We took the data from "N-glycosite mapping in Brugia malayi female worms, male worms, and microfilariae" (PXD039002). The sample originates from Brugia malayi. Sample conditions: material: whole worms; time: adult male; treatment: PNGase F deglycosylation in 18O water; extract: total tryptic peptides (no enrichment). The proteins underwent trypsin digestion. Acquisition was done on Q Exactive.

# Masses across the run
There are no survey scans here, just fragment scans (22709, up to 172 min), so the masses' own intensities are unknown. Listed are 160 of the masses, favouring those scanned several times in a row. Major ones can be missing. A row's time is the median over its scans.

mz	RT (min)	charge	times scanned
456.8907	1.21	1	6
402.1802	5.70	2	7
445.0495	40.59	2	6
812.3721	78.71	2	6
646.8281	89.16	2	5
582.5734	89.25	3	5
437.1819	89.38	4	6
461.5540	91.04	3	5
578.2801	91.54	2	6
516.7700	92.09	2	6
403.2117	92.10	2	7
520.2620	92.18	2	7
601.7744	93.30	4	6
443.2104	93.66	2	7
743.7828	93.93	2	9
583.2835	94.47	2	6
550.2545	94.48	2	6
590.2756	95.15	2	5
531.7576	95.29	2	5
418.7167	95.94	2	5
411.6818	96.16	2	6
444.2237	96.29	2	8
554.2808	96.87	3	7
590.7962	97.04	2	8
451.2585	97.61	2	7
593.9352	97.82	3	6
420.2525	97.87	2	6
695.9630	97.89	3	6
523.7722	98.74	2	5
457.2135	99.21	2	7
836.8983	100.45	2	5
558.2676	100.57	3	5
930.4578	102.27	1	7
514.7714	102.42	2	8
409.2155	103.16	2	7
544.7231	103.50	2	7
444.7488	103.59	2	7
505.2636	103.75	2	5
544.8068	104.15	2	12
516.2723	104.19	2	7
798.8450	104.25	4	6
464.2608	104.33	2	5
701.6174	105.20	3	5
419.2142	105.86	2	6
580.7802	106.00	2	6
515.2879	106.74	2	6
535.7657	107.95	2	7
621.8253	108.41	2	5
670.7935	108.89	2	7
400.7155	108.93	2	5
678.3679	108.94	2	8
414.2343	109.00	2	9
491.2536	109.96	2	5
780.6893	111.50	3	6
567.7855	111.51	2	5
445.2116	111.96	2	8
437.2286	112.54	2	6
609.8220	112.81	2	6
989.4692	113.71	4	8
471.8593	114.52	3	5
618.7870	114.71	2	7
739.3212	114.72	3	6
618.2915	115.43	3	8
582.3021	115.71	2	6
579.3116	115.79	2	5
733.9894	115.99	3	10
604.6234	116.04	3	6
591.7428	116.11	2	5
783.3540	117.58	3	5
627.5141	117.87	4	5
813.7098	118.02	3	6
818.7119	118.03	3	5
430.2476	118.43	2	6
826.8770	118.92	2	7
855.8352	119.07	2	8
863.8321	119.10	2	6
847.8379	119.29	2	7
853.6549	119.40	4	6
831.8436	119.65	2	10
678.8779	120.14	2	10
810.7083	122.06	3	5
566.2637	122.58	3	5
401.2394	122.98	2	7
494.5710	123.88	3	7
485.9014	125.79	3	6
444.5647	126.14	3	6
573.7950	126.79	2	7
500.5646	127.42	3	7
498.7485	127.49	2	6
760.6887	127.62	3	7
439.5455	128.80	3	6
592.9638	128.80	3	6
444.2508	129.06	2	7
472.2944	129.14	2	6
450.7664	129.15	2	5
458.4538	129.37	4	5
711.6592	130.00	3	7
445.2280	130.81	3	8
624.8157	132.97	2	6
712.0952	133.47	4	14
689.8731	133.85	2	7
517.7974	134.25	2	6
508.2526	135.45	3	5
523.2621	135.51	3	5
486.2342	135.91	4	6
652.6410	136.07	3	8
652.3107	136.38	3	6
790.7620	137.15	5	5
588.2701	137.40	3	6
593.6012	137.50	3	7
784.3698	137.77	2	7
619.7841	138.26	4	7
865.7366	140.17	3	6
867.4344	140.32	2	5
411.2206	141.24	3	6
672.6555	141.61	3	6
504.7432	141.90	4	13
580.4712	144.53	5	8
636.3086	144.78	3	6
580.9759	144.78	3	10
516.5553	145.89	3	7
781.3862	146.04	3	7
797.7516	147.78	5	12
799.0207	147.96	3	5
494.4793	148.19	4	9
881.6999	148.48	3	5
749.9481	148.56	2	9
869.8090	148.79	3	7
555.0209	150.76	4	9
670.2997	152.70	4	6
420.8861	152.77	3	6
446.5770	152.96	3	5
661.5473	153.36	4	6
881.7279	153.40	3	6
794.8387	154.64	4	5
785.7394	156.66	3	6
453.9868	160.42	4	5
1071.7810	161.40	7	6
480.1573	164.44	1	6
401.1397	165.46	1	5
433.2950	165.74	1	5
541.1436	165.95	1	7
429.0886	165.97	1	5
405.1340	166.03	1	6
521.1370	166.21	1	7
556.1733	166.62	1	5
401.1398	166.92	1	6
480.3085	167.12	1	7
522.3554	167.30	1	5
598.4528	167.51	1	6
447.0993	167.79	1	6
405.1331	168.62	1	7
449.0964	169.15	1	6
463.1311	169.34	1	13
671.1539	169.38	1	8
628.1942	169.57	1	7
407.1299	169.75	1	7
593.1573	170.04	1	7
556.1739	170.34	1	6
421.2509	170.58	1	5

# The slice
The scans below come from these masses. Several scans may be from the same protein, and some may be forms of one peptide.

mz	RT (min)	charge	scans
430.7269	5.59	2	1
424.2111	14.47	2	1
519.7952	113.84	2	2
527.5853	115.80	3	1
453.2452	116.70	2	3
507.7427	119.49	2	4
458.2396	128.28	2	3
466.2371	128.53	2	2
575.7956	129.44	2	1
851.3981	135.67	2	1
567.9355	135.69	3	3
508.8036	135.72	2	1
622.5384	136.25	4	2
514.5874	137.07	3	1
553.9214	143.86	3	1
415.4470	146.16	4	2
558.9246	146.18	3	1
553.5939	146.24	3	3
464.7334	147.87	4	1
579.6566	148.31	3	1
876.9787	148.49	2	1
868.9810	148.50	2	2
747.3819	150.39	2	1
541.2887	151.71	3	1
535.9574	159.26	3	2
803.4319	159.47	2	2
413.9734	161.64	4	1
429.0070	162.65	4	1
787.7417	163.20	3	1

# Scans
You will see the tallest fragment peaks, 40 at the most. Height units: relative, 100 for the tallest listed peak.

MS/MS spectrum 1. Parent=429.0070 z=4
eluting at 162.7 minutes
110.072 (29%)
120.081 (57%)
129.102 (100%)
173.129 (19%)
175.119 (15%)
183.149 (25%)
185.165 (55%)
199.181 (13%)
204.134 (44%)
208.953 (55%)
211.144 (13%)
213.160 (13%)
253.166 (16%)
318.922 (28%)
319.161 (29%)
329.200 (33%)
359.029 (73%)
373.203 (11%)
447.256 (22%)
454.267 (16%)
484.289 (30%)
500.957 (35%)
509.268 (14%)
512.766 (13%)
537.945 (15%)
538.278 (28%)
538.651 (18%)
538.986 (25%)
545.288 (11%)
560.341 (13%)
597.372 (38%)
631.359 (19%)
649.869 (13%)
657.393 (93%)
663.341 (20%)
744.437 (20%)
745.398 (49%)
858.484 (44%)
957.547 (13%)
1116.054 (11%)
Proposed sequence: VLIRVDFNVPLKDGK, probability 0.99
Source protein: Phosphoglycerate kinase (bma-pgk-1, A0A0H5S3P5)
Ion assignments: 129.102 is y1-H2O, 657.393 is y6, 120.081 is immonium F, 185.165 is a2, 204.134 is y2, 500.957 is y13+++, 329.200 is y6++, 484.289 is internal-IRVD, 319.161 is y3, 538.986 is y14+++ iso1, 447.256 is y4, 538.651 is y14+++, 454.267 is internal-PLKD, 213.160 is b2, 560.341 is y5, 957.547 is b8

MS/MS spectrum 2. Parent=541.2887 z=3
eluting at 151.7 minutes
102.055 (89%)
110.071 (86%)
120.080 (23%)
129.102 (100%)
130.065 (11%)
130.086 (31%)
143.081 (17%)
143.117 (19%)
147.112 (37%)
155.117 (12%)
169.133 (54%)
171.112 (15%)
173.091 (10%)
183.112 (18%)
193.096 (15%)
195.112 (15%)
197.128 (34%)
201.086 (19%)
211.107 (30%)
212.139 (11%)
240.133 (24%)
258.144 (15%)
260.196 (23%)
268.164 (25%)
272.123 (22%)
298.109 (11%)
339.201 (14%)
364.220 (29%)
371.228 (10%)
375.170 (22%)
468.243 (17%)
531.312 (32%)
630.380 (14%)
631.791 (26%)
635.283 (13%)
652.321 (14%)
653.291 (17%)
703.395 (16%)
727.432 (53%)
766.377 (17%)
Proposed sequence: KM[+15.9949]EFTLEPVAAELK, probability 0.99
Source protein: Phosphoglycerate kinase (bma-pgk-1, A0A0H5S3P5)
Ion assignments: 129.102 is y1-H2O, 102.055 is immonium E, 727.432 is y7, 147.112 is y1, 531.312 is y5, 130.086 is y1-NH3, 364.220 is y7++, 268.164 is internal-PVA, 260.196 is y2, 120.080 is immonium F, 272.123 is internal-AAE, 766.377 is b6, 653.291 is b5, 468.243 is internal-PVAAE, 630.380 is y6, 339.201 is internal-PVAA, 635.283 is b5-H2O, 212.139 is b2-CH4SO, 371.228 is y3-H2O

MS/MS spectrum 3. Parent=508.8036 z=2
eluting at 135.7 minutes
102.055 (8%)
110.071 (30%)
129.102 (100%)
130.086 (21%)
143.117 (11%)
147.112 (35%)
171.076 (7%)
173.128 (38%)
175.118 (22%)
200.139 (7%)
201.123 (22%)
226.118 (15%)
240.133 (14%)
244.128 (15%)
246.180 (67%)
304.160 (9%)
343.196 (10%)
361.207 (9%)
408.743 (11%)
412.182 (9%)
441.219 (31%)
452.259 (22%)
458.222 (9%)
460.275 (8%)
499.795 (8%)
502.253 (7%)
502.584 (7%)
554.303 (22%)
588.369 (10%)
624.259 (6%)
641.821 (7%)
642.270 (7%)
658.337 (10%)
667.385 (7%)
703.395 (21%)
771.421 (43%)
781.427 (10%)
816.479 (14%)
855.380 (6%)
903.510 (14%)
Proposed sequence: LSIDKVDVK, probability 0.99
Source protein: Phosphoglycerate kinase (bma-pgk-1, A0A0H5S3P5)
Ion assignments: 129.102 is y1-H2O, 246.180 is y2, 771.421 is b7, 173.128 is a2, 147.112 is y1, 201.123 is b2, 452.259 is y8++, 703.395 is y6, 130.086 is y1-NH3, 244.128 is internal-DK, 816.479 is y7, 903.510 is y8, 408.743 is y7++, 343.196 is y3-H2O, 588.369 is y5, 458.222 is internal-DKVD, 361.207 is y3, 499.795 is parent-H2O++, 460.275 is y4

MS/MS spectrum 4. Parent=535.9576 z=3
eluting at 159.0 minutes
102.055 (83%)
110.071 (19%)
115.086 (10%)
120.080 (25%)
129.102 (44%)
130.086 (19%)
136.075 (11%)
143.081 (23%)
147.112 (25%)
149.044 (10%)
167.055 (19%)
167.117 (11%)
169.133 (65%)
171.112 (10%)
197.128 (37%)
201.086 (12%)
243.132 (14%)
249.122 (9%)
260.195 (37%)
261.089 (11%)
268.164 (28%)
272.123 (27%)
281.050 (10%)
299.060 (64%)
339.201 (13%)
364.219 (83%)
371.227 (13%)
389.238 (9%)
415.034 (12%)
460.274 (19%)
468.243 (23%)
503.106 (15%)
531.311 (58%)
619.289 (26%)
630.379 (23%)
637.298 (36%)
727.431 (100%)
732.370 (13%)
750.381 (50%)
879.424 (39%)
Against scan 2, this peptide measures about 15.99 Da lighter. The peaks in common include scan 2's y1, y2, y5, y6, y7 and y7++. Moved by the same mass: that scan's b5 to 637.298, b6 to 750.381.
Proposed sequence: KMEFTLEPVAAELK, probability 0.99
Source protein: Phosphoglycerate kinase (bma-pgk-1, A0A0H5S3P5)
Ion assignments: 727.431 is y7, 364.219 is y7++, 102.055 is immonium E, 169.133 is internal-PV-CO, 531.311 is y5, 750.381 is b6, 129.102 is y1-H2O, 879.424 is b7, 260.195 is y2, 197.128 is internal-PV, 637.298 is b5, 268.164 is internal-PVA, 272.123 is internal-AAE, 619.289 is b5-H2O, 120.080 is immonium F, 147.112 is y1, 143.081 is internal-AA, 468.243 is internal-PVAAE, 630.379 is y6, 460.274 is y4, 130.086 is y1-NH3, 243.132 is internal-LE, 339.201 is internal-PVAA, 371.227 is y3-H2O, 732.370 is b6-H2O, 201.086 is internal-AE, 261.089 is internal-ME, 115.086 is internal-AA-CO, 171.112 is internal-VA, 389.238 is y3, 249.122 is internal-FT

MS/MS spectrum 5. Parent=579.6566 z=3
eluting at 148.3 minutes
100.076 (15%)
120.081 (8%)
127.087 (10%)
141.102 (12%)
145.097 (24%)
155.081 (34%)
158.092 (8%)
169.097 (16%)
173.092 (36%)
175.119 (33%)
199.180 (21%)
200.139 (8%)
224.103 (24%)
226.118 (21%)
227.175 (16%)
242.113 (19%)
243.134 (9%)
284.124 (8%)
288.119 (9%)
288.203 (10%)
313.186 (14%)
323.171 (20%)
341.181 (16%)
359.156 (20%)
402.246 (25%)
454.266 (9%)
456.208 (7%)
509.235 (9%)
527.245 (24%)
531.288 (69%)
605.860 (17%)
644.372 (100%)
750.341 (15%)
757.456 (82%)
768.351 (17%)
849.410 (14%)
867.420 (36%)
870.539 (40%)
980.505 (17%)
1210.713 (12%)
Proposed sequence: ATADPAPGSVILLENLR, probability 0.99
Source protein: Phosphoglycerate kinase (bma-pgk-1, A0A0H5S3P5)
Ion assignments: 644.372 is y5, 757.456 is y6, 531.288 is y4, 870.539 is y7, 173.092 is b2, 867.420 is b10, 155.081 is b2-H2O, 175.119 is y1, 402.246 is y3, 224.103 is internal-PGS-H2O, 527.245 is b6, 145.097 is a2, 226.118 is b3-H2O, 199.180 is internal-IL-CO, 323.171 is internal-PAPG, 359.156 is b4, 242.113 is internal-PGS, 768.351 is b9, 605.860 is y11++, 980.505 is b11, 227.175 is internal-IL, 169.097 is internal-PA, 341.181 is internal-PGSV, 750.341 is b9-H2O, 849.410 is b10-H2O, 141.102 is internal-PA-CO, 1210.713 is y11, 288.203 is y2, 509.235 is b6-H2O, 454.266 is internal-PGSVI, 288.119 is internal-TAD, 243.134 is internal-LE, 284.124 is internal-ADP, 158.092 is y1-NH3, 456.208 is b5

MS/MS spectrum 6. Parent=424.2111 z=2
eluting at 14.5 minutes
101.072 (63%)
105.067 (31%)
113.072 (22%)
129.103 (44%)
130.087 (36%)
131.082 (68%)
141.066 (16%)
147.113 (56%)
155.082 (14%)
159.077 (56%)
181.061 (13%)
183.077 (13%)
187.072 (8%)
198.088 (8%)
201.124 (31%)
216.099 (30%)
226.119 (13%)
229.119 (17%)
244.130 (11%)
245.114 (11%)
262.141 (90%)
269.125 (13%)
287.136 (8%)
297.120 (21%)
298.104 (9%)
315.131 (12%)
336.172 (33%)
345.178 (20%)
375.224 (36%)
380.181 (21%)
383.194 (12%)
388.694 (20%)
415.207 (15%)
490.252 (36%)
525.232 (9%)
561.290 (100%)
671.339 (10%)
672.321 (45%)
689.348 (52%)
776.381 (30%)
Proposed sequence: ASQADIDK, probability 0.99
Source protein: Phosphoglycerate kinase (bma-pgk-1, A0A0H5S3P5)
Ion assignments: 561.290 is y5, 262.141 is y2, 131.082 is a2, 101.072 is immonium Q, 147.113 is y1, 159.077 is b2, 689.348 is y6, 672.321 is y6-NH3, 129.103 is y1-H2O, 375.224 is y3, 130.087 is y1-NH3, 490.252 is y4, 336.172 is y6-H2O++, 201.124 is internal-DI-CO, 776.381 is y7, 216.099 is internal-SQ, 380.181 is y7-NH3++, 388.694 is y7++, 345.178 is y6++, 229.119 is internal-DI, 141.066 is b2-H2O, 415.207 is parent-H2O++, 269.125 is b3-H2O, 315.131 is internal-QAD, 245.114 is y2-NH3, 244.130 is y2-H2O, 671.339 is y6-H2O, 198.088 is internal-SQ-H2O, 187.072 is internal-AD, 287.136 is b3

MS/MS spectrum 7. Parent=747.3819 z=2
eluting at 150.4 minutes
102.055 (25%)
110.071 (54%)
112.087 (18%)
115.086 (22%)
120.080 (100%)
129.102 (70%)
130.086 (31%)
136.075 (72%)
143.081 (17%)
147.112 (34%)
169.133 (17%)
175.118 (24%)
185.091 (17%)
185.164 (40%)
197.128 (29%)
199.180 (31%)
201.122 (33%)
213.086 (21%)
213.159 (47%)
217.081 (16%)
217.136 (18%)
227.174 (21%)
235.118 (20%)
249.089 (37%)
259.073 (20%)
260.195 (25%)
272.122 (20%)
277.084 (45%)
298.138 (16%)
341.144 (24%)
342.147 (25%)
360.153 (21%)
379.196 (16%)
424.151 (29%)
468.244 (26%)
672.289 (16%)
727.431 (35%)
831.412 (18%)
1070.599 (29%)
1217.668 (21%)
Relative to scan 2, the neutral mass is about 128.10 Da lighter. Recurring here: scan 2's y1, y2 and y7.
Proposed sequence: M[+15.9949]EFTLEPVAAELK, probability 0.90
Source protein: Phosphoglycerate kinase (bma-pgk-1, A0A0H5S3P5)
Ion assignments: 120.080 is immonium F, 129.102 is y1-H2O, 277.084 is b2, 249.089 is a2, 727.431 is y7, 147.112 is y1, 130.086 is y1-NH3, 1070.599 is y10, 424.151 is b3, 468.244 is internal-PVAAE, 260.195 is y2, 102.055 is immonium E, 213.086 is b2-CH4SO, 1217.668 is y11, 360.153 is b3-CH4SO, 259.073 is b2-H2O, 272.122 is internal-AAE

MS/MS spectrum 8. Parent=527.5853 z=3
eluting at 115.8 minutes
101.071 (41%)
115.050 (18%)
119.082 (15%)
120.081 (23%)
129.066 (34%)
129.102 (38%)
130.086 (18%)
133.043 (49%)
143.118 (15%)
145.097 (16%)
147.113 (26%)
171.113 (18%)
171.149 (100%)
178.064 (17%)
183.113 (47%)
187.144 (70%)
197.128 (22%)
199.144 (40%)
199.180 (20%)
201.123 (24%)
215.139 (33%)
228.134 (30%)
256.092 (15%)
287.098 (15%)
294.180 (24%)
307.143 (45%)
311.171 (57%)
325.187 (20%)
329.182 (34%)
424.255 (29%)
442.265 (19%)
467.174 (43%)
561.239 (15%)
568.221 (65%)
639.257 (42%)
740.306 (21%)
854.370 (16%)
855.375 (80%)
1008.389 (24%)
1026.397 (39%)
Proposed sequence: GAVTIIGGGDTATC[+57.0215]C[+57.0215]K, probability 0.99
Source protein: Phosphoglycerate kinase (bma-pgk-1, A0A0H5S3P5)
Ion assignments: 187.144 is internal-TI-CO, 568.221 is y4, 311.171 is b4-H2O, 133.043 is immonium C(cam), 183.113 is internal-VT-H2O, 307.143 is y2, 467.174 is y3, 639.257 is y5, 101.071 is a2, 1026.397 is y10, 129.102 is y1-H2O, 129.066 is b2, 329.182 is b4, 215.139 is internal-TI, 228.134 is b3, 424.255 is b5-H2O, 147.113 is y1, 1008.389 is y10-H2O, 201.123 is internal-VT, 197.128 is internal-TI-H2O, 740.306 is y6, 442.265 is b5, 171.113 is internal-AV, 115.050 is internal-GG, 130.086 is y1-NH3, 287.098 is internal-GGGD, 143.118 is internal-AV-CO, 561.239 is y11-H2O++

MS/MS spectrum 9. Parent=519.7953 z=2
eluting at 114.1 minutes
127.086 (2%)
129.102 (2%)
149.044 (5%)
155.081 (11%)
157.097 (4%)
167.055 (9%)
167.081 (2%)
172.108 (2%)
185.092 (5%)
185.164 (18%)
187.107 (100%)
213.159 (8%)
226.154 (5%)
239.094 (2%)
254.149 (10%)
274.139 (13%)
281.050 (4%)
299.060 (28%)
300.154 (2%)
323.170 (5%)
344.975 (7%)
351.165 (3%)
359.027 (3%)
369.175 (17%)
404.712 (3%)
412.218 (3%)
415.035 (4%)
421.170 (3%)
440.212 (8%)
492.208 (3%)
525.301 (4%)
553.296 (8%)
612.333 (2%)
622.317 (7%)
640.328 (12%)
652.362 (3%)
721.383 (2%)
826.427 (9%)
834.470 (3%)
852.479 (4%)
Proposed sequence: VLPGVDALSPA, probability 0.90
Source protein: Phosphoglycerate kinase (bma-pgk-1, A0A0H5S3P5)
Ion assignments: 187.107 is y2, 185.164 is a2, 369.175 is internal-PGVD, 274.139 is y3, 155.081 is internal-PG, 254.149 is internal-PGV, 826.427 is y9, 213.159 is b2, 553.296 is internal-PGVDAL, 440.212 is internal-PGVDA, 185.092 is internal-SP, 157.097 is internal-GV, 852.479 is b9, 652.362 is b7, 834.470 is b9-H2O, 167.081 is internal-SP-H2O, 129.102 is internal-GV-CO, 300.154 is internal-DAL, 127.086 is internal-PG-CO

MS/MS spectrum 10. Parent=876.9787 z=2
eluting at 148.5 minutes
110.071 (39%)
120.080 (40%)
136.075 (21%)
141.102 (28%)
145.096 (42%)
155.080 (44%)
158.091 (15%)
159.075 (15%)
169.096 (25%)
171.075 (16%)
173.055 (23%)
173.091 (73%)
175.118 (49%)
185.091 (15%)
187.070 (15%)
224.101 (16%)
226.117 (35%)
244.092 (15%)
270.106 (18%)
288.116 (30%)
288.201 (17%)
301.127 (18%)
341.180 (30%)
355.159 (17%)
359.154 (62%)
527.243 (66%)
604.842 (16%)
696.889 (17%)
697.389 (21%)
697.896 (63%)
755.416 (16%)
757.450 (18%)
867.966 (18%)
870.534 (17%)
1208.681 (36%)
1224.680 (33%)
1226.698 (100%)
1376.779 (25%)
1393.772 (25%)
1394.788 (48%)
Against scan 5, this peptide measures about 15.99 Da heavier. Recurring here: that scan's b2, b4, b6, y1, y2, y6 and y7. Shifted by that mass: that scan's y11 to 1226.698.
Proposed sequence: ATADPAP[+15.9949]GSVILLENLR, probability 0.70; other, probability 0.30
Source protein: Phosphoglycerate kinase (bma-pgk-1, A0A0H5S3P5), if the peptide is right
Ion assignments: 1226.698 is y11, 173.091 is b2, 527.243 is b6, 697.896 is y13++, 359.154 is b4, 175.118 is y1, 1394.788 is y13, 155.080 is b2-H2O, 145.096 is a2, 1208.681 is y11-H2O, 226.117 is b3-H2O, 288.116 is internal-TAD, 141.102 is internal-PA-CO, 169.096 is internal-PA, 1376.779 is y13-H2O, 757.450 is y6, 270.106 is internal-TAD-H2O, 867.966 is parent-H2O++, 288.201 is y2, 870.534 is y7, 355.159 is internal-ADPA, 755.416 is y14++, 171.075 is internal-P[+15.9949]G, 187.070 is internal-AD, 244.092 is internal-EN, 159.075 is internal-AD-CO, 158.091 is y1-NH3, 185.091 is internal-AP[+15.9949]

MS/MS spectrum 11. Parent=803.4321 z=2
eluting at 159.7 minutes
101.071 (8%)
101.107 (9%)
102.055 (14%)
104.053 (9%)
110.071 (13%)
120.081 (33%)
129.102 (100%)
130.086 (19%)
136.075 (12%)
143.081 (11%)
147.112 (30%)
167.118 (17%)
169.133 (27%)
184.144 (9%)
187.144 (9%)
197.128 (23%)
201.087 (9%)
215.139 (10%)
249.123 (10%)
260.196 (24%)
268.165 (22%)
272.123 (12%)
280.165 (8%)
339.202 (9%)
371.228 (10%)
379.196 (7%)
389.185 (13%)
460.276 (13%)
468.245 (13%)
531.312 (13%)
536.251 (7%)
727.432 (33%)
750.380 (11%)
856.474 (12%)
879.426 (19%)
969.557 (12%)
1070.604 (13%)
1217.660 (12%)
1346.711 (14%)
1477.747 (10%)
The same neutral mass as scan 4, at another charge. The peaks in common include that scan's b6, b7, y1, y2, y4, y5 and y7.
Proposed sequence: KMEFTLEPVAAELK, probability 0.99
Source protein: Phosphoglycerate kinase (bma-pgk-1, A0A0H5S3P5)
Ion assignments: 129.102 is y1-H2O, 120.081 is immonium F, 727.432 is y7, 147.112 is y1, 169.133 is internal-PV-CO, 260.196 is y2, 197.128 is internal-PV, 268.165 is internal-PVA, 879.426 is b7, 130.086 is y1-NH3, 102.055 is immonium E, 1346.711 is y12, 460.276 is y4, 1070.604 is y10, 531.312 is y5, 468.245 is internal-PVAAE, 389.185 is b3, 969.557 is y9, 856.474 is y8, 1217.660 is y11, 272.123 is internal-AAE, 750.380 is b6, 143.081 is internal-AA, 215.139 is internal-TL, 1477.747 is y13, 371.228 is y3-H2O, 249.123 is internal-FT, 201.087 is internal-AE, 104.053 is immonium M, 101.107 is a1, 187.144 is internal-TL-CO, 339.202 is internal-PVAA, 536.251 is b4

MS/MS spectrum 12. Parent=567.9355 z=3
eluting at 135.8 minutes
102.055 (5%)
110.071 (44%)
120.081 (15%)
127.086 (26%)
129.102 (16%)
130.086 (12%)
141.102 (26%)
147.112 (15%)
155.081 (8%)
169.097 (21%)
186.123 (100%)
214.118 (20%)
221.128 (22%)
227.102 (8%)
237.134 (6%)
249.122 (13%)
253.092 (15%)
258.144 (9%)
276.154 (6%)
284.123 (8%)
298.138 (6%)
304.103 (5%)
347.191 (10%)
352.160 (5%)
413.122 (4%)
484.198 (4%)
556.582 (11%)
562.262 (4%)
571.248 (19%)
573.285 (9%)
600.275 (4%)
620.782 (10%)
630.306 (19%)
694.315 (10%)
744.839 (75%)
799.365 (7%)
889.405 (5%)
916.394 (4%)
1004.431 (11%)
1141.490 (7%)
Proposed sequence: NVTFVHDC[+57.0215]VGPEAEK, probability 0.99
Source protein: Phosphoglycerate kinase (bma-pgk-1, A0A0H5S3P5)
Ion assignments: 186.123 is a2, 744.839 is y13++, 110.071 is immonium H, 127.086 is internal-GP-CO, 221.128 is internal-TF-CO, 214.118 is b2, 630.306 is y6, 571.248 is y10++, 129.102 is y1-H2O, 120.081 is immonium F, 147.112 is y1, 253.092 is internal-HD, 249.122 is internal-TF, 130.086 is y1-NH3, 1004.431 is y9, 694.315 is y12++, 620.782 is y11++, 347.191 is y3, 573.285 is y5, 258.144 is y2-H2O, 227.102 is internal-PE, 284.123 is internal-GPE, 155.081 is internal-GP, 1141.490 is y10, 237.134 is internal-VH, 276.154 is y2, 298.138 is b3-NH3, 889.405 is y8, 102.055 is immonium E, 352.160 is internal-VHD, 562.262 is parent-NH3+++, 413.122 is internal-HDC[+57.0215]

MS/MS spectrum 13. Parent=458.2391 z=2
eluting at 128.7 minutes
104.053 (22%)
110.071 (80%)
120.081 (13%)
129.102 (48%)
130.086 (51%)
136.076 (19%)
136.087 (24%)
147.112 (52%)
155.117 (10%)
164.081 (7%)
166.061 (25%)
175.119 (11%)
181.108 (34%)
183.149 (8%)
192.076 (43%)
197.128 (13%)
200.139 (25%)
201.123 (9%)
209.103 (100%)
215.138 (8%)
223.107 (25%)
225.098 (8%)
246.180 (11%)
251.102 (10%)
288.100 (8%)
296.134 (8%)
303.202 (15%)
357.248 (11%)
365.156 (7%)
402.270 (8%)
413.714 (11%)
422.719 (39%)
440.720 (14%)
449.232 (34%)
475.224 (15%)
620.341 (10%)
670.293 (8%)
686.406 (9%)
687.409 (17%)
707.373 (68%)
Proposed sequence: AHSSMVGVK, probability 0.99
Source protein: Phosphoglycerate kinase (bma-pgk-1, A0A0H5S3P5)
Ion assignments: 209.103 is b2, 110.071 is immonium H, 707.373 is y7, 147.112 is y1, 130.086 is y1-NH3, 129.102 is y1-H2O, 422.719 is y8++, 181.108 is a2, 449.232 is parent-H2O++, 104.053 is immonium M, 303.202 is y3, 246.180 is y2, 413.714 is y8-H2O++, 620.341 is y6, 670.293 is b7, 225.098 is internal-HS, 402.270 is y4, 296.134 is b3, 365.156 is b4-H2O

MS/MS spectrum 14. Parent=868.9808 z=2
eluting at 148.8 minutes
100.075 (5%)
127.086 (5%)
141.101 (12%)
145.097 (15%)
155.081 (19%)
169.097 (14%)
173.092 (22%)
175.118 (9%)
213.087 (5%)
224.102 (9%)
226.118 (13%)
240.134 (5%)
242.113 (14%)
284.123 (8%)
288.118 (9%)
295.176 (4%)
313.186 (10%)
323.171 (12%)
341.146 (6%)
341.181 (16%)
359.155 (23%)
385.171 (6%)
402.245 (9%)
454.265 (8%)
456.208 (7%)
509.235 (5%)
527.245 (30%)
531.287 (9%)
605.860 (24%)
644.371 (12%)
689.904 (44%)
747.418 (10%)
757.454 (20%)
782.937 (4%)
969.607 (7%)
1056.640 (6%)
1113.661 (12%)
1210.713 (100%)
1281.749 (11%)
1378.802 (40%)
Same neutral mass as scan 5, in a different charge state and at about the same time. Recurring here: scan 5's b6, y1, y3, y4, y5, y6, y11 and y11++.
Proposed sequence: ATADPAPGSVILLENLR, probability 0.99
Source protein: Phosphoglycerate kinase (bma-pgk-1, A0A0H5S3P5)
Ion assignments: 1210.713 is y11, 689.904 is y13++, 1378.802 is y13, 527.245 is b6, 605.860 is y11++, 359.155 is b4, 173.092 is b2, 757.454 is y6, 155.081 is b2-H2O, 341.181 is internal-PGSV, 145.097 is a2, 242.113 is internal-PGS, 169.097 is internal-PA, 226.118 is b3-H2O, 644.371 is y5, 323.171 is internal-PAPG, 1113.661 is y10, 141.101 is internal-PA-CO, 1281.749 is y12, 747.418 is y14++, 175.118 is y1, 531.287 is y4, 224.102 is internal-PGS-H2O, 402.245 is y3, 288.118 is internal-TAD, 284.123 is internal-ADP, 454.265 is internal-PGSVI, 456.208 is b5, 969.607 is y8, 341.146 is b4-H2O, 1056.640 is y9, 385.171 is internal-TADP, 213.087 is internal-DP, 509.235 is b6-H2O, 782.937 is y15++

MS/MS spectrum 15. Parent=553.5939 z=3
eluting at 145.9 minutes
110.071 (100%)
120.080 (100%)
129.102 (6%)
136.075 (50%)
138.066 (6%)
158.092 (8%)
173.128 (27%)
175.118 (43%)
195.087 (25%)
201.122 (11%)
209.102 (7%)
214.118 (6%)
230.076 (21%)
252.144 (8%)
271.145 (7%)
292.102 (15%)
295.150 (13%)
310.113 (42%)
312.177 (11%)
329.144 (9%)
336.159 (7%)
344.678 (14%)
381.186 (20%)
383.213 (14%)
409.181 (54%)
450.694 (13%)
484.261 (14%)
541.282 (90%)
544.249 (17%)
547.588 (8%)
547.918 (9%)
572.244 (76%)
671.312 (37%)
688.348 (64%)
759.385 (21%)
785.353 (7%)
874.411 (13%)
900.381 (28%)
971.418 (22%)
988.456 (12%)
Proposed sequence: HGDVYVNDAFGTAHR, probability 0.99
Source protein: Phosphoglycerate kinase (bma-pgk-1, A0A0H5S3P5)
Ion assignments: 110.071 is immonium H, 120.080 is immonium F, 541.282 is y5, 572.244 is b5, 688.348 is y6, 409.181 is b4, 136.075 is immonium Y, 175.118 is y1, 310.113 is b3, 671.312 is b6, 900.381 is b8, 195.087 is b2, 971.418 is b9, 759.385 is y7, 230.076 is internal-ND, 381.186 is a4, 544.249 is a5, 292.102 is b3-H2O, 484.261 is y4, 344.678 is y6++, 383.213 is y3, 450.694 is b8++, 295.150 is y2-NH3, 874.411 is y8, 988.456 is y9, 312.177 is y2, 547.918 is parent-NH3+++, 329.144 is internal-VND, 158.092 is y1-NH3, 547.588 is parent-H2O+++, 209.102 is internal-AH, 785.353 is b7, 336.159 is b6++, 271.145 is y5++, 214.118 is internal-VN

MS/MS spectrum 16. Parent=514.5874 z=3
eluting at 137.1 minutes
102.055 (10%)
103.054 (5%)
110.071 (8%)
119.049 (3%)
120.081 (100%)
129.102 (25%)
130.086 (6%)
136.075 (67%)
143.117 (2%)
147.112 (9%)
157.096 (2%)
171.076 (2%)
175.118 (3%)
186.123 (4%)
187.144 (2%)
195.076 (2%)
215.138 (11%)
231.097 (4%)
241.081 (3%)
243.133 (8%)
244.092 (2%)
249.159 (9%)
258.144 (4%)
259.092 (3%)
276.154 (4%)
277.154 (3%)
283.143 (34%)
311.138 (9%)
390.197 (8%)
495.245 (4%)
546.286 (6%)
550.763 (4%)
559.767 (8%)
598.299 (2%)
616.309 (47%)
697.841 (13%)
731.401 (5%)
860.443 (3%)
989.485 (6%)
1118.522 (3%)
Proposed sequence: FYLEEEGKGVNEK, probability 0.99
Source protein: Phosphoglycerate kinase (bma-pgk-1, A0A0H5S3P5)
Ion assignments: 120.081 is immonium F, 136.075 is immonium Y, 616.309 is y11++, 283.143 is a2, 129.102 is y1-H2O, 697.841 is y12++, 215.138 is internal-LE-CO, 102.055 is immonium E, 311.138 is b2, 147.112 is y1, 249.159 is internal-YL-CO, 559.767 is y10++, 243.133 is internal-LE, 390.197 is y3, 130.086 is y1-NH3, 989.485 is y9, 546.286 is y5, 731.401 is y7, 186.123 is internal-GK, 258.144 is y2-H2O, 550.763 is y10-H2O++, 276.154 is y2, 495.245 is y9++, 231.097 is internal-EE-CO, 241.081 is internal-EE-H2O, 259.092 is internal-EE, 1118.522 is y10, 860.443 is y8, 277.154 is internal-YL, 157.096 is internal-GV, 244.092 is internal-NE

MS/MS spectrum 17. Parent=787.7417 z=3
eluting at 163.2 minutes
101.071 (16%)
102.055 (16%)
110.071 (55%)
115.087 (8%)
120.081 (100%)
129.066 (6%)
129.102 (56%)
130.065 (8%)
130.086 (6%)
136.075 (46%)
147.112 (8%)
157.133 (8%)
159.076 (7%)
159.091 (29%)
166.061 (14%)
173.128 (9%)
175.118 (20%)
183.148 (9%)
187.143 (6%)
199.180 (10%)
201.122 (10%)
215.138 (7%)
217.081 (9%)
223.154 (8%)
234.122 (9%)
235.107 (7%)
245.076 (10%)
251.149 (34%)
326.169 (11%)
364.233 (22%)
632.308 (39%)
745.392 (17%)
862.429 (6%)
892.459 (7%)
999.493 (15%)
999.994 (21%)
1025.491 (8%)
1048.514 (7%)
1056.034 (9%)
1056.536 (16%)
Proposed sequence: IHLPIDFVIADDFKEDAQFK, probability 0.60; other, probability 0.40
Source protein: Phosphoglycerate kinase (bma-pgk-1, A0A0H5S3P5), if the peptide is right
Ion assignments: 120.081 is immonium F, 129.102 is y1-H2O, 110.071 is immonium H, 251.149 is b2, 364.233 is b3, 999.994 is y17++ iso1, 102.055 is immonium E, 101.071 is immonium Q, 1056.536 is y18++ iso1, 999.493 is y17++, 326.169 is internal-PID, 1056.034 is y18++, 223.154 is a2, 147.112 is y1, 130.086 is y1-NH3

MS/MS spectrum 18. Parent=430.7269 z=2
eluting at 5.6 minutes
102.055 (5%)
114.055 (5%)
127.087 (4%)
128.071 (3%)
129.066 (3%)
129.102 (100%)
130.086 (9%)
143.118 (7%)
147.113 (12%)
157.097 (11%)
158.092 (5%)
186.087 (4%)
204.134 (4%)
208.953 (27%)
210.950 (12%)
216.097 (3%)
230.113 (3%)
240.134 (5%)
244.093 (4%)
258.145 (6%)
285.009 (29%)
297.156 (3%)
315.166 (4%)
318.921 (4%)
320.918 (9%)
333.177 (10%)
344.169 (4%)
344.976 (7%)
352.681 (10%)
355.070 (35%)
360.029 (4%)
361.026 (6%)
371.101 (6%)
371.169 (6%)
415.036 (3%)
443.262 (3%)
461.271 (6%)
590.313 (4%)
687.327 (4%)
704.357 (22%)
Proposed sequence: GVNEKGEK, probability 0.99
Source protein: Phosphoglycerate kinase (bma-pgk-1, A0A0H5S3P5)
Ion assignments: 129.102 is a2, 704.357 is y6, 147.113 is y1, 157.097 is b2, 352.681 is y6++, 333.177 is y3, 130.086 is y1-NH3, 461.271 is y4, 258.145 is y2-H2O, 102.055 is immonium E, 590.313 is y5, 344.169 is y6-NH3++, 315.166 is y3-H2O, 244.093 is internal-NE, 687.327 is y6-NH3, 216.097 is internal-NE-CO, 443.262 is y4-H2O

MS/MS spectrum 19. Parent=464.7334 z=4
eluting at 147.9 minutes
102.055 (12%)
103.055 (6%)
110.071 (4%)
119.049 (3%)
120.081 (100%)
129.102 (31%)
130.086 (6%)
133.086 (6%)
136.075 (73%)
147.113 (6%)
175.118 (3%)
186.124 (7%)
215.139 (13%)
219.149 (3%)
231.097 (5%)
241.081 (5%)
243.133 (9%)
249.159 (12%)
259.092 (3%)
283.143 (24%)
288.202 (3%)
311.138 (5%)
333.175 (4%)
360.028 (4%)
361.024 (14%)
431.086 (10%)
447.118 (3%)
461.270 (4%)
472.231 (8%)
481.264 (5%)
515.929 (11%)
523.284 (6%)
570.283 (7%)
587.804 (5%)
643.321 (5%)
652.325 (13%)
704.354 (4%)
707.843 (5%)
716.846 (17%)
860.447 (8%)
Compared with scan 16, this peptide measures about 314.16 Da heavier. The peaks in common include scan 16's b2 and y1. Shifted by that mass, divided by the ion's charge: that scan's y3 to 704.354 (y6 here), y5 to 860.447 (y8 here), y9++ to 652.325 (y12++ here), y10++ to 716.846 (y13++ here).
Proposed sequence: FYLEEEGKGVNEKGEK, probability 0.99
Source protein: Phosphoglycerate kinase (bma-pgk-1, A0A0H5S3P5)
Ion assignments: 120.081 is immonium F, 136.075 is immonium Y, 129.102 is y1-H2O, 283.143 is a2, 716.846 is y13++, 652.325 is y12++, 215.139 is internal-LE-CO, 102.055 is immonium E, 515.929 is y14+++, 243.133 is internal-LE, 860.447 is y8, 570.283 is y15+++, 186.124 is internal-GK, 147.113 is y1, 130.086 is y1-NH3, 523.284 is y10++, 241.081 is internal-EE-H2O, 587.804 is y11++, 707.843 is y13-H2O++, 643.321 is y12-H2O++, 231.097 is internal-EE-CO, 311.138 is b2, 333.175 is y3, 704.354 is y6, 461.270 is y4, 259.092 is internal-EE

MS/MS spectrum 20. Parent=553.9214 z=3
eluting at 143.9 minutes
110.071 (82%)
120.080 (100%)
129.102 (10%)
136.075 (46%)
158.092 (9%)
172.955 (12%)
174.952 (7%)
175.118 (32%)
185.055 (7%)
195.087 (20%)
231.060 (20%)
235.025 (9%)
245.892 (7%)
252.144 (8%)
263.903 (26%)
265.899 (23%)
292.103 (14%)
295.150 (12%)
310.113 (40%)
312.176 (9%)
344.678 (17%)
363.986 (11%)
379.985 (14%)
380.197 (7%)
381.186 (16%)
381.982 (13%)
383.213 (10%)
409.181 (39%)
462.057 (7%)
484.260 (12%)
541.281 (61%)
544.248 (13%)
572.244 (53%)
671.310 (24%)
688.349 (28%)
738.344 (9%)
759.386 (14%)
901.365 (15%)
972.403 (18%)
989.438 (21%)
Compared with scan 15, the neutral mass is about 0.98 Da heavier. The peaks in common include that scan's y1, y2, y3, y4, y5, y6, y6++ and y7. Moved by the same mass: that scan's b8 to 901.365, b9 to 972.403, y9 to 989.438.
Proposed sequence: HGDVYVN[+0.9840]DAFGTAHR, probability 0.95
Source protein: Phosphoglycerate kinase (bma-pgk-1, A0A0H5S3P5)
Ion assignments: 120.080 is immonium F, 110.071 is immonium H, 541.281 is y5, 572.244 is b5, 136.075 is immonium Y, 310.113 is b3, 409.181 is b4, 175.118 is y1, 688.349 is y6, 671.310 is b6, 989.438 is y9, 195.087 is b2, 231.060 is internal-N[+0.9840]D, 972.403 is b9, 344.678 is y6++, 381.186 is a4, 901.365 is b8, 292.103 is b3-H2O, 759.386 is y7, 544.248 is a5, 295.150 is y2-NH3, 484.260 is y4, 383.213 is y3, 312.176 is y2, 158.092 is y1-NH3, 380.197 is y7++

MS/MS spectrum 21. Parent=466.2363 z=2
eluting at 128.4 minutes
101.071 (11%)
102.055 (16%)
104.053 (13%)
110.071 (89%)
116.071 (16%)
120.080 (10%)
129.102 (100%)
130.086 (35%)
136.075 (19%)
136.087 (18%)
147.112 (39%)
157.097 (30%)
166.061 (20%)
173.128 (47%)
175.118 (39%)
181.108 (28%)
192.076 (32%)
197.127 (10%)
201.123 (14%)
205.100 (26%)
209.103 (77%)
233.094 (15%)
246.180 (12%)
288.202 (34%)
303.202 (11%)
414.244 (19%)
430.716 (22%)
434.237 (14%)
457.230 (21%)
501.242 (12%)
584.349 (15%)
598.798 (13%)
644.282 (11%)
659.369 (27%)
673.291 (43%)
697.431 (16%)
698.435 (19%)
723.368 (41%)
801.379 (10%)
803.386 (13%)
Compared with scan 13, this peptide measures about 15.99 Da heavier. The peaks in common include that scan's b2, y1, y2 and y3. Shifted by that mass, divided by the ion's charge: scan 13's y7 to 723.368, y8++ to 430.716.
Proposed sequence: AHSSM[+15.9949]VGVK, probability 0.99
Source protein: Phosphoglycerate kinase (bma-pgk-1, A0A0H5S3P5)
Ion assignments: 129.102 is y1-H2O, 110.071 is immonium H, 209.103 is b2, 723.368 is y7, 147.112 is y1, 130.086 is y1-NH3, 181.108 is a2, 659.369 is y7-CH4SO, 430.716 is y8++, 457.230 is parent-H2O++, 434.237 is parent-CH4SO++, 104.053 is immonium M, 246.180 is y2, 303.202 is y3

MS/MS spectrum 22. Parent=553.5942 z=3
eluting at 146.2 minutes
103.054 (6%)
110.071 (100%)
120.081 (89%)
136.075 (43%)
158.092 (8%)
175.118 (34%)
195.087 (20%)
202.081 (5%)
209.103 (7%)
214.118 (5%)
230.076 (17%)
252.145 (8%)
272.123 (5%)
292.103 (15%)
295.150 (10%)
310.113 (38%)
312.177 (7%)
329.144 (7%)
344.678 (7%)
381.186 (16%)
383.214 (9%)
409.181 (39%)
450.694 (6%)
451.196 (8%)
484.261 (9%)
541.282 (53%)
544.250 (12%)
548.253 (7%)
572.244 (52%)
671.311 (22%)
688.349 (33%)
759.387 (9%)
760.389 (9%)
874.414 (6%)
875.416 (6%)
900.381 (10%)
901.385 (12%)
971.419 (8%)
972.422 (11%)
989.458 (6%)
The same precursor as scan 15 and at about the same time. The peaks in common include scan 15's y2, y3, y4, y5, y6, y6++, y7 and y8.
Proposed sequence: HGDVYVNDAFGTAHR, probability 0.99
Source protein: Phosphoglycerate kinase (bma-pgk-1, A0A0H5S3P5)
Ion assignments: 110.071 is immonium H, 120.081 is immonium F, 541.282 is y5, 572.244 is b5, 136.075 is immonium Y, 409.181 is b4, 310.113 is b3, 175.118 is y1, 688.349 is y6, 671.311 is b6, 195.087 is b2, 230.076 is internal-ND, 381.186 is a4, 292.103 is b3-H2O, 544.250 is a5, 295.150 is y2-NH3, 900.381 is b8, 484.261 is y4, 759.387 is y7, 383.214 is y3, 971.419 is b9, 158.092 is y1-NH3, 209.103 is internal-AH, 329.144 is internal-VND, 312.177 is y2, 344.678 is y6++, 875.416 is y8 iso1, 450.694 is b8++, 874.414 is y8, 272.123 is internal-GDV, 214.118 is internal-VN, 202.081 is internal-ND-CO

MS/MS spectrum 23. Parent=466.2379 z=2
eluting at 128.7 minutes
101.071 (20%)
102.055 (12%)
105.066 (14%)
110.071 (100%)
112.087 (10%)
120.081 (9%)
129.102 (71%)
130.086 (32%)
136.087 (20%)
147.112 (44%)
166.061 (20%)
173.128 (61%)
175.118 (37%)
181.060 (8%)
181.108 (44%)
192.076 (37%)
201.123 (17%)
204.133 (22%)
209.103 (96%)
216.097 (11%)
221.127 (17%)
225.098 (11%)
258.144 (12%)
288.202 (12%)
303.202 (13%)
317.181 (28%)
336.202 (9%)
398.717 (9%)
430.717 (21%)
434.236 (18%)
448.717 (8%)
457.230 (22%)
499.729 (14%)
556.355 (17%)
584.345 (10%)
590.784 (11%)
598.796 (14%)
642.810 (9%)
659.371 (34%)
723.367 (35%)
Same precursor as scan 21 and at about the same time. The peaks in common include scan 21's b2, y1, y3, y7 and y8++.
Proposed sequence: AHSSM[+15.9949]VGVK, probability 0.99
Source protein: Phosphoglycerate kinase (bma-pgk-1, A0A0H5S3P5)
Ion assignments: 110.071 is immonium H, 209.103 is b2, 129.102 is y1-H2O, 181.108 is a2, 147.112 is y1, 723.367 is y7, 659.371 is y7-CH4SO, 130.086 is y1-NH3, 457.230 is parent-H2O++, 430.717 is y8++, 434.236 is parent-CH4SO++, 303.202 is y3, 225.098 is internal-HS, 398.717 is y8-CH4SO++

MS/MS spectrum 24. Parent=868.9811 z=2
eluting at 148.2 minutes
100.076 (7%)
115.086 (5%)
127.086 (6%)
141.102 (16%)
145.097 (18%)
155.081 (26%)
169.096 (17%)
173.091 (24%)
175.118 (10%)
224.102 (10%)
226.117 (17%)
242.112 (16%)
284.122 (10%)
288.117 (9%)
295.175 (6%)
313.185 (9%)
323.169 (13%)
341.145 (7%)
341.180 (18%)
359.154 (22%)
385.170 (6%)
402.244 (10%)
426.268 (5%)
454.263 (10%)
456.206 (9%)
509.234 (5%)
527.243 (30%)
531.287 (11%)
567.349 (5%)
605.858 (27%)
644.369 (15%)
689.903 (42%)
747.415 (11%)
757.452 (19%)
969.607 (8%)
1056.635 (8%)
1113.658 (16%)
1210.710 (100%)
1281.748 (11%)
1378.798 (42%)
The same neutral mass as scan 5, in a different charge state and at about the same time. Recurring here: that scan's b6, y1, y3, y4, y5, y6, y11 and y11++.
Proposed sequence: ATADPAPGSVILLENLR, probability 0.99
Source protein: Phosphoglycerate kinase (bma-pgk-1, A0A0H5S3P5)
Ion assignments: 1210.710 is y11, 1378.798 is y13, 689.903 is y13++, 527.243 is b6, 605.858 is y11++, 155.081 is b2-H2O, 173.091 is b2, 359.154 is b4, 757.452 is y6, 341.180 is internal-PGSV, 145.097 is a2, 226.117 is b3-H2O, 169.096 is internal-PA, 1113.658 is y10, 242.112 is internal-PGS, 141.102 is internal-PA-CO, 644.369 is y5, 323.169 is internal-PAPG, 1281.748 is y12, 531.287 is y4, 747.415 is y14++, 224.102 is internal-PGS-H2O, 284.122 is internal-ADP, 402.244 is y3, 454.263 is internal-PGSVI, 175.118 is y1, 288.117 is internal-TAD, 456.206 is b5, 1056.635 is y9, 969.607 is y8, 341.145 is b4-H2O, 385.170 is internal-TADP, 509.234 is b6-H2O, 567.349 is internal-PGSVIL

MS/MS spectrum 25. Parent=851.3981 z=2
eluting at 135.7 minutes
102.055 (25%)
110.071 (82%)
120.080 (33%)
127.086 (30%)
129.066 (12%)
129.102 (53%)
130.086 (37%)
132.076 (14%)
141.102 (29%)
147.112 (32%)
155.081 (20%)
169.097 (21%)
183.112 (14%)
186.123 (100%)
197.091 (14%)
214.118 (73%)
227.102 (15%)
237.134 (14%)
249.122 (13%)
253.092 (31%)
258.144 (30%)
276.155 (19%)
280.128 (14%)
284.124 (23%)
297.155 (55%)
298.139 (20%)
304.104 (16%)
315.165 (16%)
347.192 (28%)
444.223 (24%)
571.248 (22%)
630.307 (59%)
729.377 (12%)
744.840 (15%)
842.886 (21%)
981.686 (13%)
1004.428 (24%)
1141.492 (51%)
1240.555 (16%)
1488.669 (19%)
Same neutral mass as scan 12, in a different charge state and at about the same time. Shared peaks include that scan's y1, y2, y3, y6, y9, y10, y10++ and y13++.
Proposed sequence: NVTFVHDC[+57.0215]VGPEAEK, probability 0.99
Source protein: Phosphoglycerate kinase (bma-pgk-1, A0A0H5S3P5)
Ion assignments: 186.123 is a2, 110.071 is immonium H, 214.118 is b2, 630.307 is y6, 297.155 is b3-H2O, 129.102 is y1-H2O, 1141.492 is y10, 130.086 is y1-NH3, 120.080 is immonium F, 147.112 is y1, 253.092 is internal-HD, 127.086 is internal-GP-CO, 258.144 is y2-H2O, 347.192 is y3, 102.055 is immonium E, 444.223 is b4-H2O, 1004.428 is y9, 284.124 is internal-GPE, 571.248 is y10++, 842.886 is parent-NH3++, 155.081 is internal-GP, 298.139 is b3-NH3, 276.155 is y2, 1488.669 is y13, 315.165 is b3, 1240.555 is y11, 227.102 is internal-PE, 744.840 is y13++, 237.134 is internal-VH, 197.091 is b2-NH3, 249.122 is internal-TF, 729.377 is y7

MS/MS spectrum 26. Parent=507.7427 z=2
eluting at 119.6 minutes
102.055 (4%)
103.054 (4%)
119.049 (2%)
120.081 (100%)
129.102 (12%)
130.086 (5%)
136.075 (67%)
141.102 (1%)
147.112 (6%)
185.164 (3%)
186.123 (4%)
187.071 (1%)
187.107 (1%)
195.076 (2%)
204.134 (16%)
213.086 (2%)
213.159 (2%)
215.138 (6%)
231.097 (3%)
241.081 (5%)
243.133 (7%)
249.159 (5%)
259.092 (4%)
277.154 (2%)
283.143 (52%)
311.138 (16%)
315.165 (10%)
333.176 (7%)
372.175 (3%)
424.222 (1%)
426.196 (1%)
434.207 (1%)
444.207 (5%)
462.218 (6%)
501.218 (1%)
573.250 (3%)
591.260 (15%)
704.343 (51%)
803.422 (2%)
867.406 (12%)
Compared with scan 16, this peptide measures about 527.27 Da lighter. Recurring here: scan 16's b2 and y1. Moved by the same mass, divided by the ion's charge: that scan's y7 to 204.134 (y2 here), y8 to 333.176 (y3 here), y9 to 462.218 (y4 here), y10 to 591.260 (y5 here), y12++ to 434.207 (y7++ here).
Proposed sequence: FYLEEEGK, probability 0.99
Source protein: Phosphoglycerate kinase (bma-pgk-1, A0A0H5S3P5)
Ion assignments: 120.081 is immonium F, 136.075 is immonium Y, 283.143 is a2, 704.343 is y6, 311.138 is b2, 204.134 is y2, 591.260 is y5, 129.102 is y1-H2O, 867.406 is y7, 315.165 is y3-H2O, 243.133 is internal-LE, 333.176 is y3, 215.138 is internal-LE-CO, 462.218 is y4, 147.112 is y1, 249.159 is internal-YL-CO, 130.086 is y1-NH3, 241.081 is internal-EE-H2O, 444.207 is y4-H2O, 259.092 is internal-EE, 186.123 is y2-H2O, 102.055 is immonium E, 573.250 is y5-H2O, 231.097 is internal-EE-CO, 372.175 is internal-LEE, 277.154 is internal-YL, 187.107 is y2-NH3, 187.071 is internal-EG, 434.207 is y7++, 424.222 is b3, 501.218 is internal-LEEE

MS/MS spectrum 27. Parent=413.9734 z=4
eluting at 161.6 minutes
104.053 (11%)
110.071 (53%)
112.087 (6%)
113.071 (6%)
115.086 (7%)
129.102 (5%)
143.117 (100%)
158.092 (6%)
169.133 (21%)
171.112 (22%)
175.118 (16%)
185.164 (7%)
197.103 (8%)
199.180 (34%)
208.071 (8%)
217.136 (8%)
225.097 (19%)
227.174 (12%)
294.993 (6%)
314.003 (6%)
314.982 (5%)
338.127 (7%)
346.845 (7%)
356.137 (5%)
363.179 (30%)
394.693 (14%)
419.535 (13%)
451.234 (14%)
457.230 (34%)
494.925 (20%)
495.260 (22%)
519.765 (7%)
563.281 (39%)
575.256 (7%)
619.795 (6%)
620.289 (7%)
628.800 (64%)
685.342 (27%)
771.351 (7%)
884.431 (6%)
Proposed sequence: AVILMSHLGRPDGMR, probability 0.99
Source protein: Phosphoglycerate kinase (bma-pgk-1, A0A0H5S3P5)
Ion assignments: 143.117 is a2, 628.800 is y11++, 110.071 is immonium H, 563.281 is y10++, 199.180 is internal-IL-CO, 457.230 is y12+++, 363.179 is y3, 685.342 is y12++, 495.260 is y13+++ iso1, 171.112 is b2, 494.925 is y13+++, 225.097 is internal-SH, 175.118 is y1, 394.693 is y7++, 451.234 is y8++, 419.535 is y11+++, 227.174 is internal-IL, 104.053 is immonium M, 197.103 is internal-SH-CO, 620.289 is y11-NH3++, 338.127 is internal-MSH-H2O, 519.765 is y9++, 771.351 is y7-NH3, 575.256 is y5, 346.845 is y9+++, 112.087 is immonium R-NH3, 158.092 is y1-NH3, 884.431 is y8-NH3, 619.795 is y11-H2O++, 356.137 is internal-MSH

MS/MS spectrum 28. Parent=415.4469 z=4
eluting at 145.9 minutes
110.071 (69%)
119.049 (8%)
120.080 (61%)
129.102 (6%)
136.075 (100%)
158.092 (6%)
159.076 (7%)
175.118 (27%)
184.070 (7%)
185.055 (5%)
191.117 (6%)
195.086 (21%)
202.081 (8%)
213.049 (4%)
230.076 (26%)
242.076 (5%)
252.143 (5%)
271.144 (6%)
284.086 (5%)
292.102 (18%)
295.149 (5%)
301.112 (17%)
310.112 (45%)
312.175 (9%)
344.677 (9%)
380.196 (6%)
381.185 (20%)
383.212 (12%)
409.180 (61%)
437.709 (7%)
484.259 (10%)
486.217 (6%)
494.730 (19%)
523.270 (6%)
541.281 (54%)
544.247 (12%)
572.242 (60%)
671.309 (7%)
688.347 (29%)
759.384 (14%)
Same neutral mass as scan 15, in a different charge state and at about the same time. Shared peaks include scan 15's y2, y3, y4, y5, y5++, y6, y6++ and y7.
Proposed sequence: HGDVYVNDAFGTAHR, probability 0.99
Source protein: Phosphoglycerate kinase (bma-pgk-1, A0A0H5S3P5)
Ion assignments: 136.075 is immonium Y, 110.071 is immonium H, 120.080 is immonium F, 409.180 is b4, 572.242 is b5, 541.281 is y5, 310.112 is b3, 688.347 is y6, 175.118 is y1, 230.076 is internal-ND, 195.086 is b2, 381.185 is a4, 494.730 is y9++, 292.102 is b3-H2O, 301.112 is internal-NDA, 759.384 is y7, 383.212 is y3, 544.247 is a5, 484.259 is y4, 344.677 is y6++, 312.175 is y2, 202.081 is internal-ND-CO, 159.076 is internal-GT, 437.709 is y8++, 671.309 is b6, 380.196 is y7++, 271.144 is y5++, 523.270 is y5-H2O, 158.092 is y1-NH3, 295.149 is y2-NH3

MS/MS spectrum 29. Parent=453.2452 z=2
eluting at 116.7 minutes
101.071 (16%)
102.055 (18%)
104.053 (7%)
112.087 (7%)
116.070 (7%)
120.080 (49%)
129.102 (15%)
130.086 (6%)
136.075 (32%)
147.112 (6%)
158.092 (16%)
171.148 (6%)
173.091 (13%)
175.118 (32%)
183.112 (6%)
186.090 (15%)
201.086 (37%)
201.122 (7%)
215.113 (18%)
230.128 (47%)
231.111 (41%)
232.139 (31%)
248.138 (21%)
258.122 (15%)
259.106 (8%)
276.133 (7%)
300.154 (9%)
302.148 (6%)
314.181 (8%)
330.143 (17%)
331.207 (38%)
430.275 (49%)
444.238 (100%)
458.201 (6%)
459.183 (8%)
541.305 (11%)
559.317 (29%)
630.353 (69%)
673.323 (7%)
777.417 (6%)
Proposed sequence: QFAEVVGR, probability 0.99
Source protein: Phosphoglycerate kinase (bma-pgk-1, A0A0H5S3P5)
Ion assignments: 444.238 is parent-H2O++, 630.353 is y6, 430.275 is y4, 120.080 is immonium F, 331.207 is y3, 201.086 is internal-AE, 175.118 is y1, 232.139 is y2, 559.317 is y5, 248.138 is a2, 102.055 is immonium E, 215.113 is y2-NH3, 330.143 is b3-NH3, 158.092 is y1-NH3, 101.071 is a1, 258.122 is b2-H2O, 173.091 is internal-AE-CO, 541.305 is y5-H2O, 300.154 is internal-AEV, 459.183 is b4-NH3, 259.106 is b2-NH3, 314.181 is y3-NH3, 112.087 is immonium R-NH3, 276.133 is b2, 777.417 is y7, 458.201 is b4-H2O

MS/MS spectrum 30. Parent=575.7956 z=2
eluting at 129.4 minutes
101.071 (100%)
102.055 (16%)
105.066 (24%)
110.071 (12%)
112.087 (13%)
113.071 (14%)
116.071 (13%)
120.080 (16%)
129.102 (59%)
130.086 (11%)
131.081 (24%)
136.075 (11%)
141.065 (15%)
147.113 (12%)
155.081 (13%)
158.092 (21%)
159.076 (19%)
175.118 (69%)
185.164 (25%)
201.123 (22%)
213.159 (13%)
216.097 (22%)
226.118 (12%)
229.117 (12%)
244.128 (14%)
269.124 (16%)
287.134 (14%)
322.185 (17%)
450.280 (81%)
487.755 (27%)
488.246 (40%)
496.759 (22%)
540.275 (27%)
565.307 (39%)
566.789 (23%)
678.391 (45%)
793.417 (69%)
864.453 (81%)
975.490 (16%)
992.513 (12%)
Relative to scan 6, this peptide measures about 303.17 Da heavier. Shared peaks include that scan's b2 and b3. Moved by the same mass: scan 6's y1 to 450.280 (y3 here), y2 to 565.307 (y4 here), y3 to 678.391 (y5 here), y4 to 793.417 (y6 here), y5 to 864.453 (y7 here).
Proposed sequence: ASQADIDKFR, probability 0.99
Source protein: Phosphoglycerate kinase (bma-pgk-1, A0A0H5S3P5)
Ion assignments: 101.071 is immonium Q, 864.453 is y7, 450.280 is y3, 175.118 is y1, 793.417 is y6, 678.391 is y5, 488.246 is y8-NH3++, 565.307 is y4, 487.755 is y8-H2O++, 540.275 is y9++, 131.081 is a2, 566.789 is parent-H2O++, 201.123 is internal-DI-CO, 216.097 is internal-SQ, 496.759 is y8++, 158.092 is y1-NH3, 159.076 is b2, 322.185 is y2, 269.124 is b3-H2O, 975.490 is y8-NH3, 120.080 is immonium F, 141.065 is b2-H2O, 287.134 is b3, 244.128 is internal-DK, 112.087 is immonium R-NH3, 229.117 is internal-DI, 992.513 is y8

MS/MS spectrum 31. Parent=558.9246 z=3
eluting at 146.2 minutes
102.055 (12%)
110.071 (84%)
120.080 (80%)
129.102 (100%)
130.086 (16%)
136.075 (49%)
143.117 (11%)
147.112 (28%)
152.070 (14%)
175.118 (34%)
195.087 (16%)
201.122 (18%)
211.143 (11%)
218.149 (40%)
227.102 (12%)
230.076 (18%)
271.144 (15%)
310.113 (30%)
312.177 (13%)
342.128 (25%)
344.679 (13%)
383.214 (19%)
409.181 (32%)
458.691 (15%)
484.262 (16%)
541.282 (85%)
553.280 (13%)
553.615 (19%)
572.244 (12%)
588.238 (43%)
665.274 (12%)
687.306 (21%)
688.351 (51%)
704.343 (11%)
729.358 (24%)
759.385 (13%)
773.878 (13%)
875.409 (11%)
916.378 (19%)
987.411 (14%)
Proposed sequence: unassigned

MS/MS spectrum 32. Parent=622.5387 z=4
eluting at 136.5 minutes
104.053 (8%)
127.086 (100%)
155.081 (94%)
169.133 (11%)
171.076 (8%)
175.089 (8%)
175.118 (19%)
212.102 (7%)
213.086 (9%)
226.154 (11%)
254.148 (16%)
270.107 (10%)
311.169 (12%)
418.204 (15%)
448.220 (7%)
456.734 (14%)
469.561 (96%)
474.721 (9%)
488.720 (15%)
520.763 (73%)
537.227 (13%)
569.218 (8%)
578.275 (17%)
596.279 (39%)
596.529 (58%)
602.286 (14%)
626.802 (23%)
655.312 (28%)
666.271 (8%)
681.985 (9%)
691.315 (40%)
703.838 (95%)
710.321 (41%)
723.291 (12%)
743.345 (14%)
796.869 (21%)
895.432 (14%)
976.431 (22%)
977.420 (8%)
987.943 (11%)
Proposed sequence: no confident match

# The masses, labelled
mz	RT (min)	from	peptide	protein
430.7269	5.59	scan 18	GVNEKGEK	bma-pgk-1
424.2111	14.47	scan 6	ASQADIDK	bma-pgk-1
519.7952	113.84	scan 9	VLPGVDALSPA	bma-pgk-1
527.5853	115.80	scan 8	GAVTIIGGGDTATC[+57.0215]C[+57.0215]K	bma-pgk-1
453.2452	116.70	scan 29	QFAEVVGR	bma-pgk-1
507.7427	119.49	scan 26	FYLEEEGK	bma-pgk-1
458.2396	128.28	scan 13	AHSSMVGVK	bma-pgk-1
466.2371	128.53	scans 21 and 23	AHSSM[+15.9949]VGVK	bma-pgk-1
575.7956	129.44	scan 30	ASQADIDKFR	bma-pgk-1
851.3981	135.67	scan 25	NVTFVHDC[+57.0215]VGPEAEK	bma-pgk-1
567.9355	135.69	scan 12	NVTFVHDC[+57.0215]VGPEAEK	bma-pgk-1
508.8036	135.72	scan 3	LSIDKVDVK	bma-pgk-1
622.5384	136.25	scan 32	unknown	-
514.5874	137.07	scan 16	FYLEEEGKGVNEK	bma-pgk-1
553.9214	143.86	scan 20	HGDVYVN[+0.9840]DAFGTAHR	bma-pgk-1
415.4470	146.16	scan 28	HGDVYVNDAFGTAHR	bma-pgk-1
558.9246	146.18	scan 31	unknown	-
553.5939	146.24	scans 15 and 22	HGDVYVNDAFGTAHR	bma-pgk-1
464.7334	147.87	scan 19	FYLEEEGKGVNEKGEK	bma-pgk-1
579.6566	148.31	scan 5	ATADPAPGSVILLENLR	bma-pgk-1
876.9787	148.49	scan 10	ATADPAP[+15.9949]GSVILLENLR (uncertain)	bma-pgk-1, if the peptide is right
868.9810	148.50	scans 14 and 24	ATADPAPGSVILLENLR	bma-pgk-1
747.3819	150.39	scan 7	M[+15.9949]EFTLEPVAAELK	bma-pgk-1
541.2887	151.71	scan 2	KM[+15.9949]EFTLEPVAAELK	bma-pgk-1
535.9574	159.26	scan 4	KMEFTLEPVAAELK	bma-pgk-1
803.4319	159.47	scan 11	KMEFTLEPVAAELK	bma-pgk-1
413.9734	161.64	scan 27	AVILMSHLGRPDGMR	bma-pgk-1
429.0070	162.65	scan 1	VLIRVDFNVPLKDGK	bma-pgk-1
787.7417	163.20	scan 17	IHLPIDFVIADDFKEDAQFK (uncertain)	bma-pgk-1, if the peptide is right

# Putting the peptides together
- Scans 1, 2, 3, 4, 5, 6, 7, 8, 9, 11, 12, 13, 14, 15, 16, 18, 19, 20, 21, 22, 23, 24, 25, 26, 27, 28, 29 and 30: 18 peptides of Phosphoglycerate kinase (bma-pgk-1, A0A0H5S3P5). These scans cover residues 6-14, 18-32, 56-84, 90-137, 140-149, 155-178, 321-328, 364-379 and 405-415 of its 415 residues. Scans 10 and 17 may belong here too.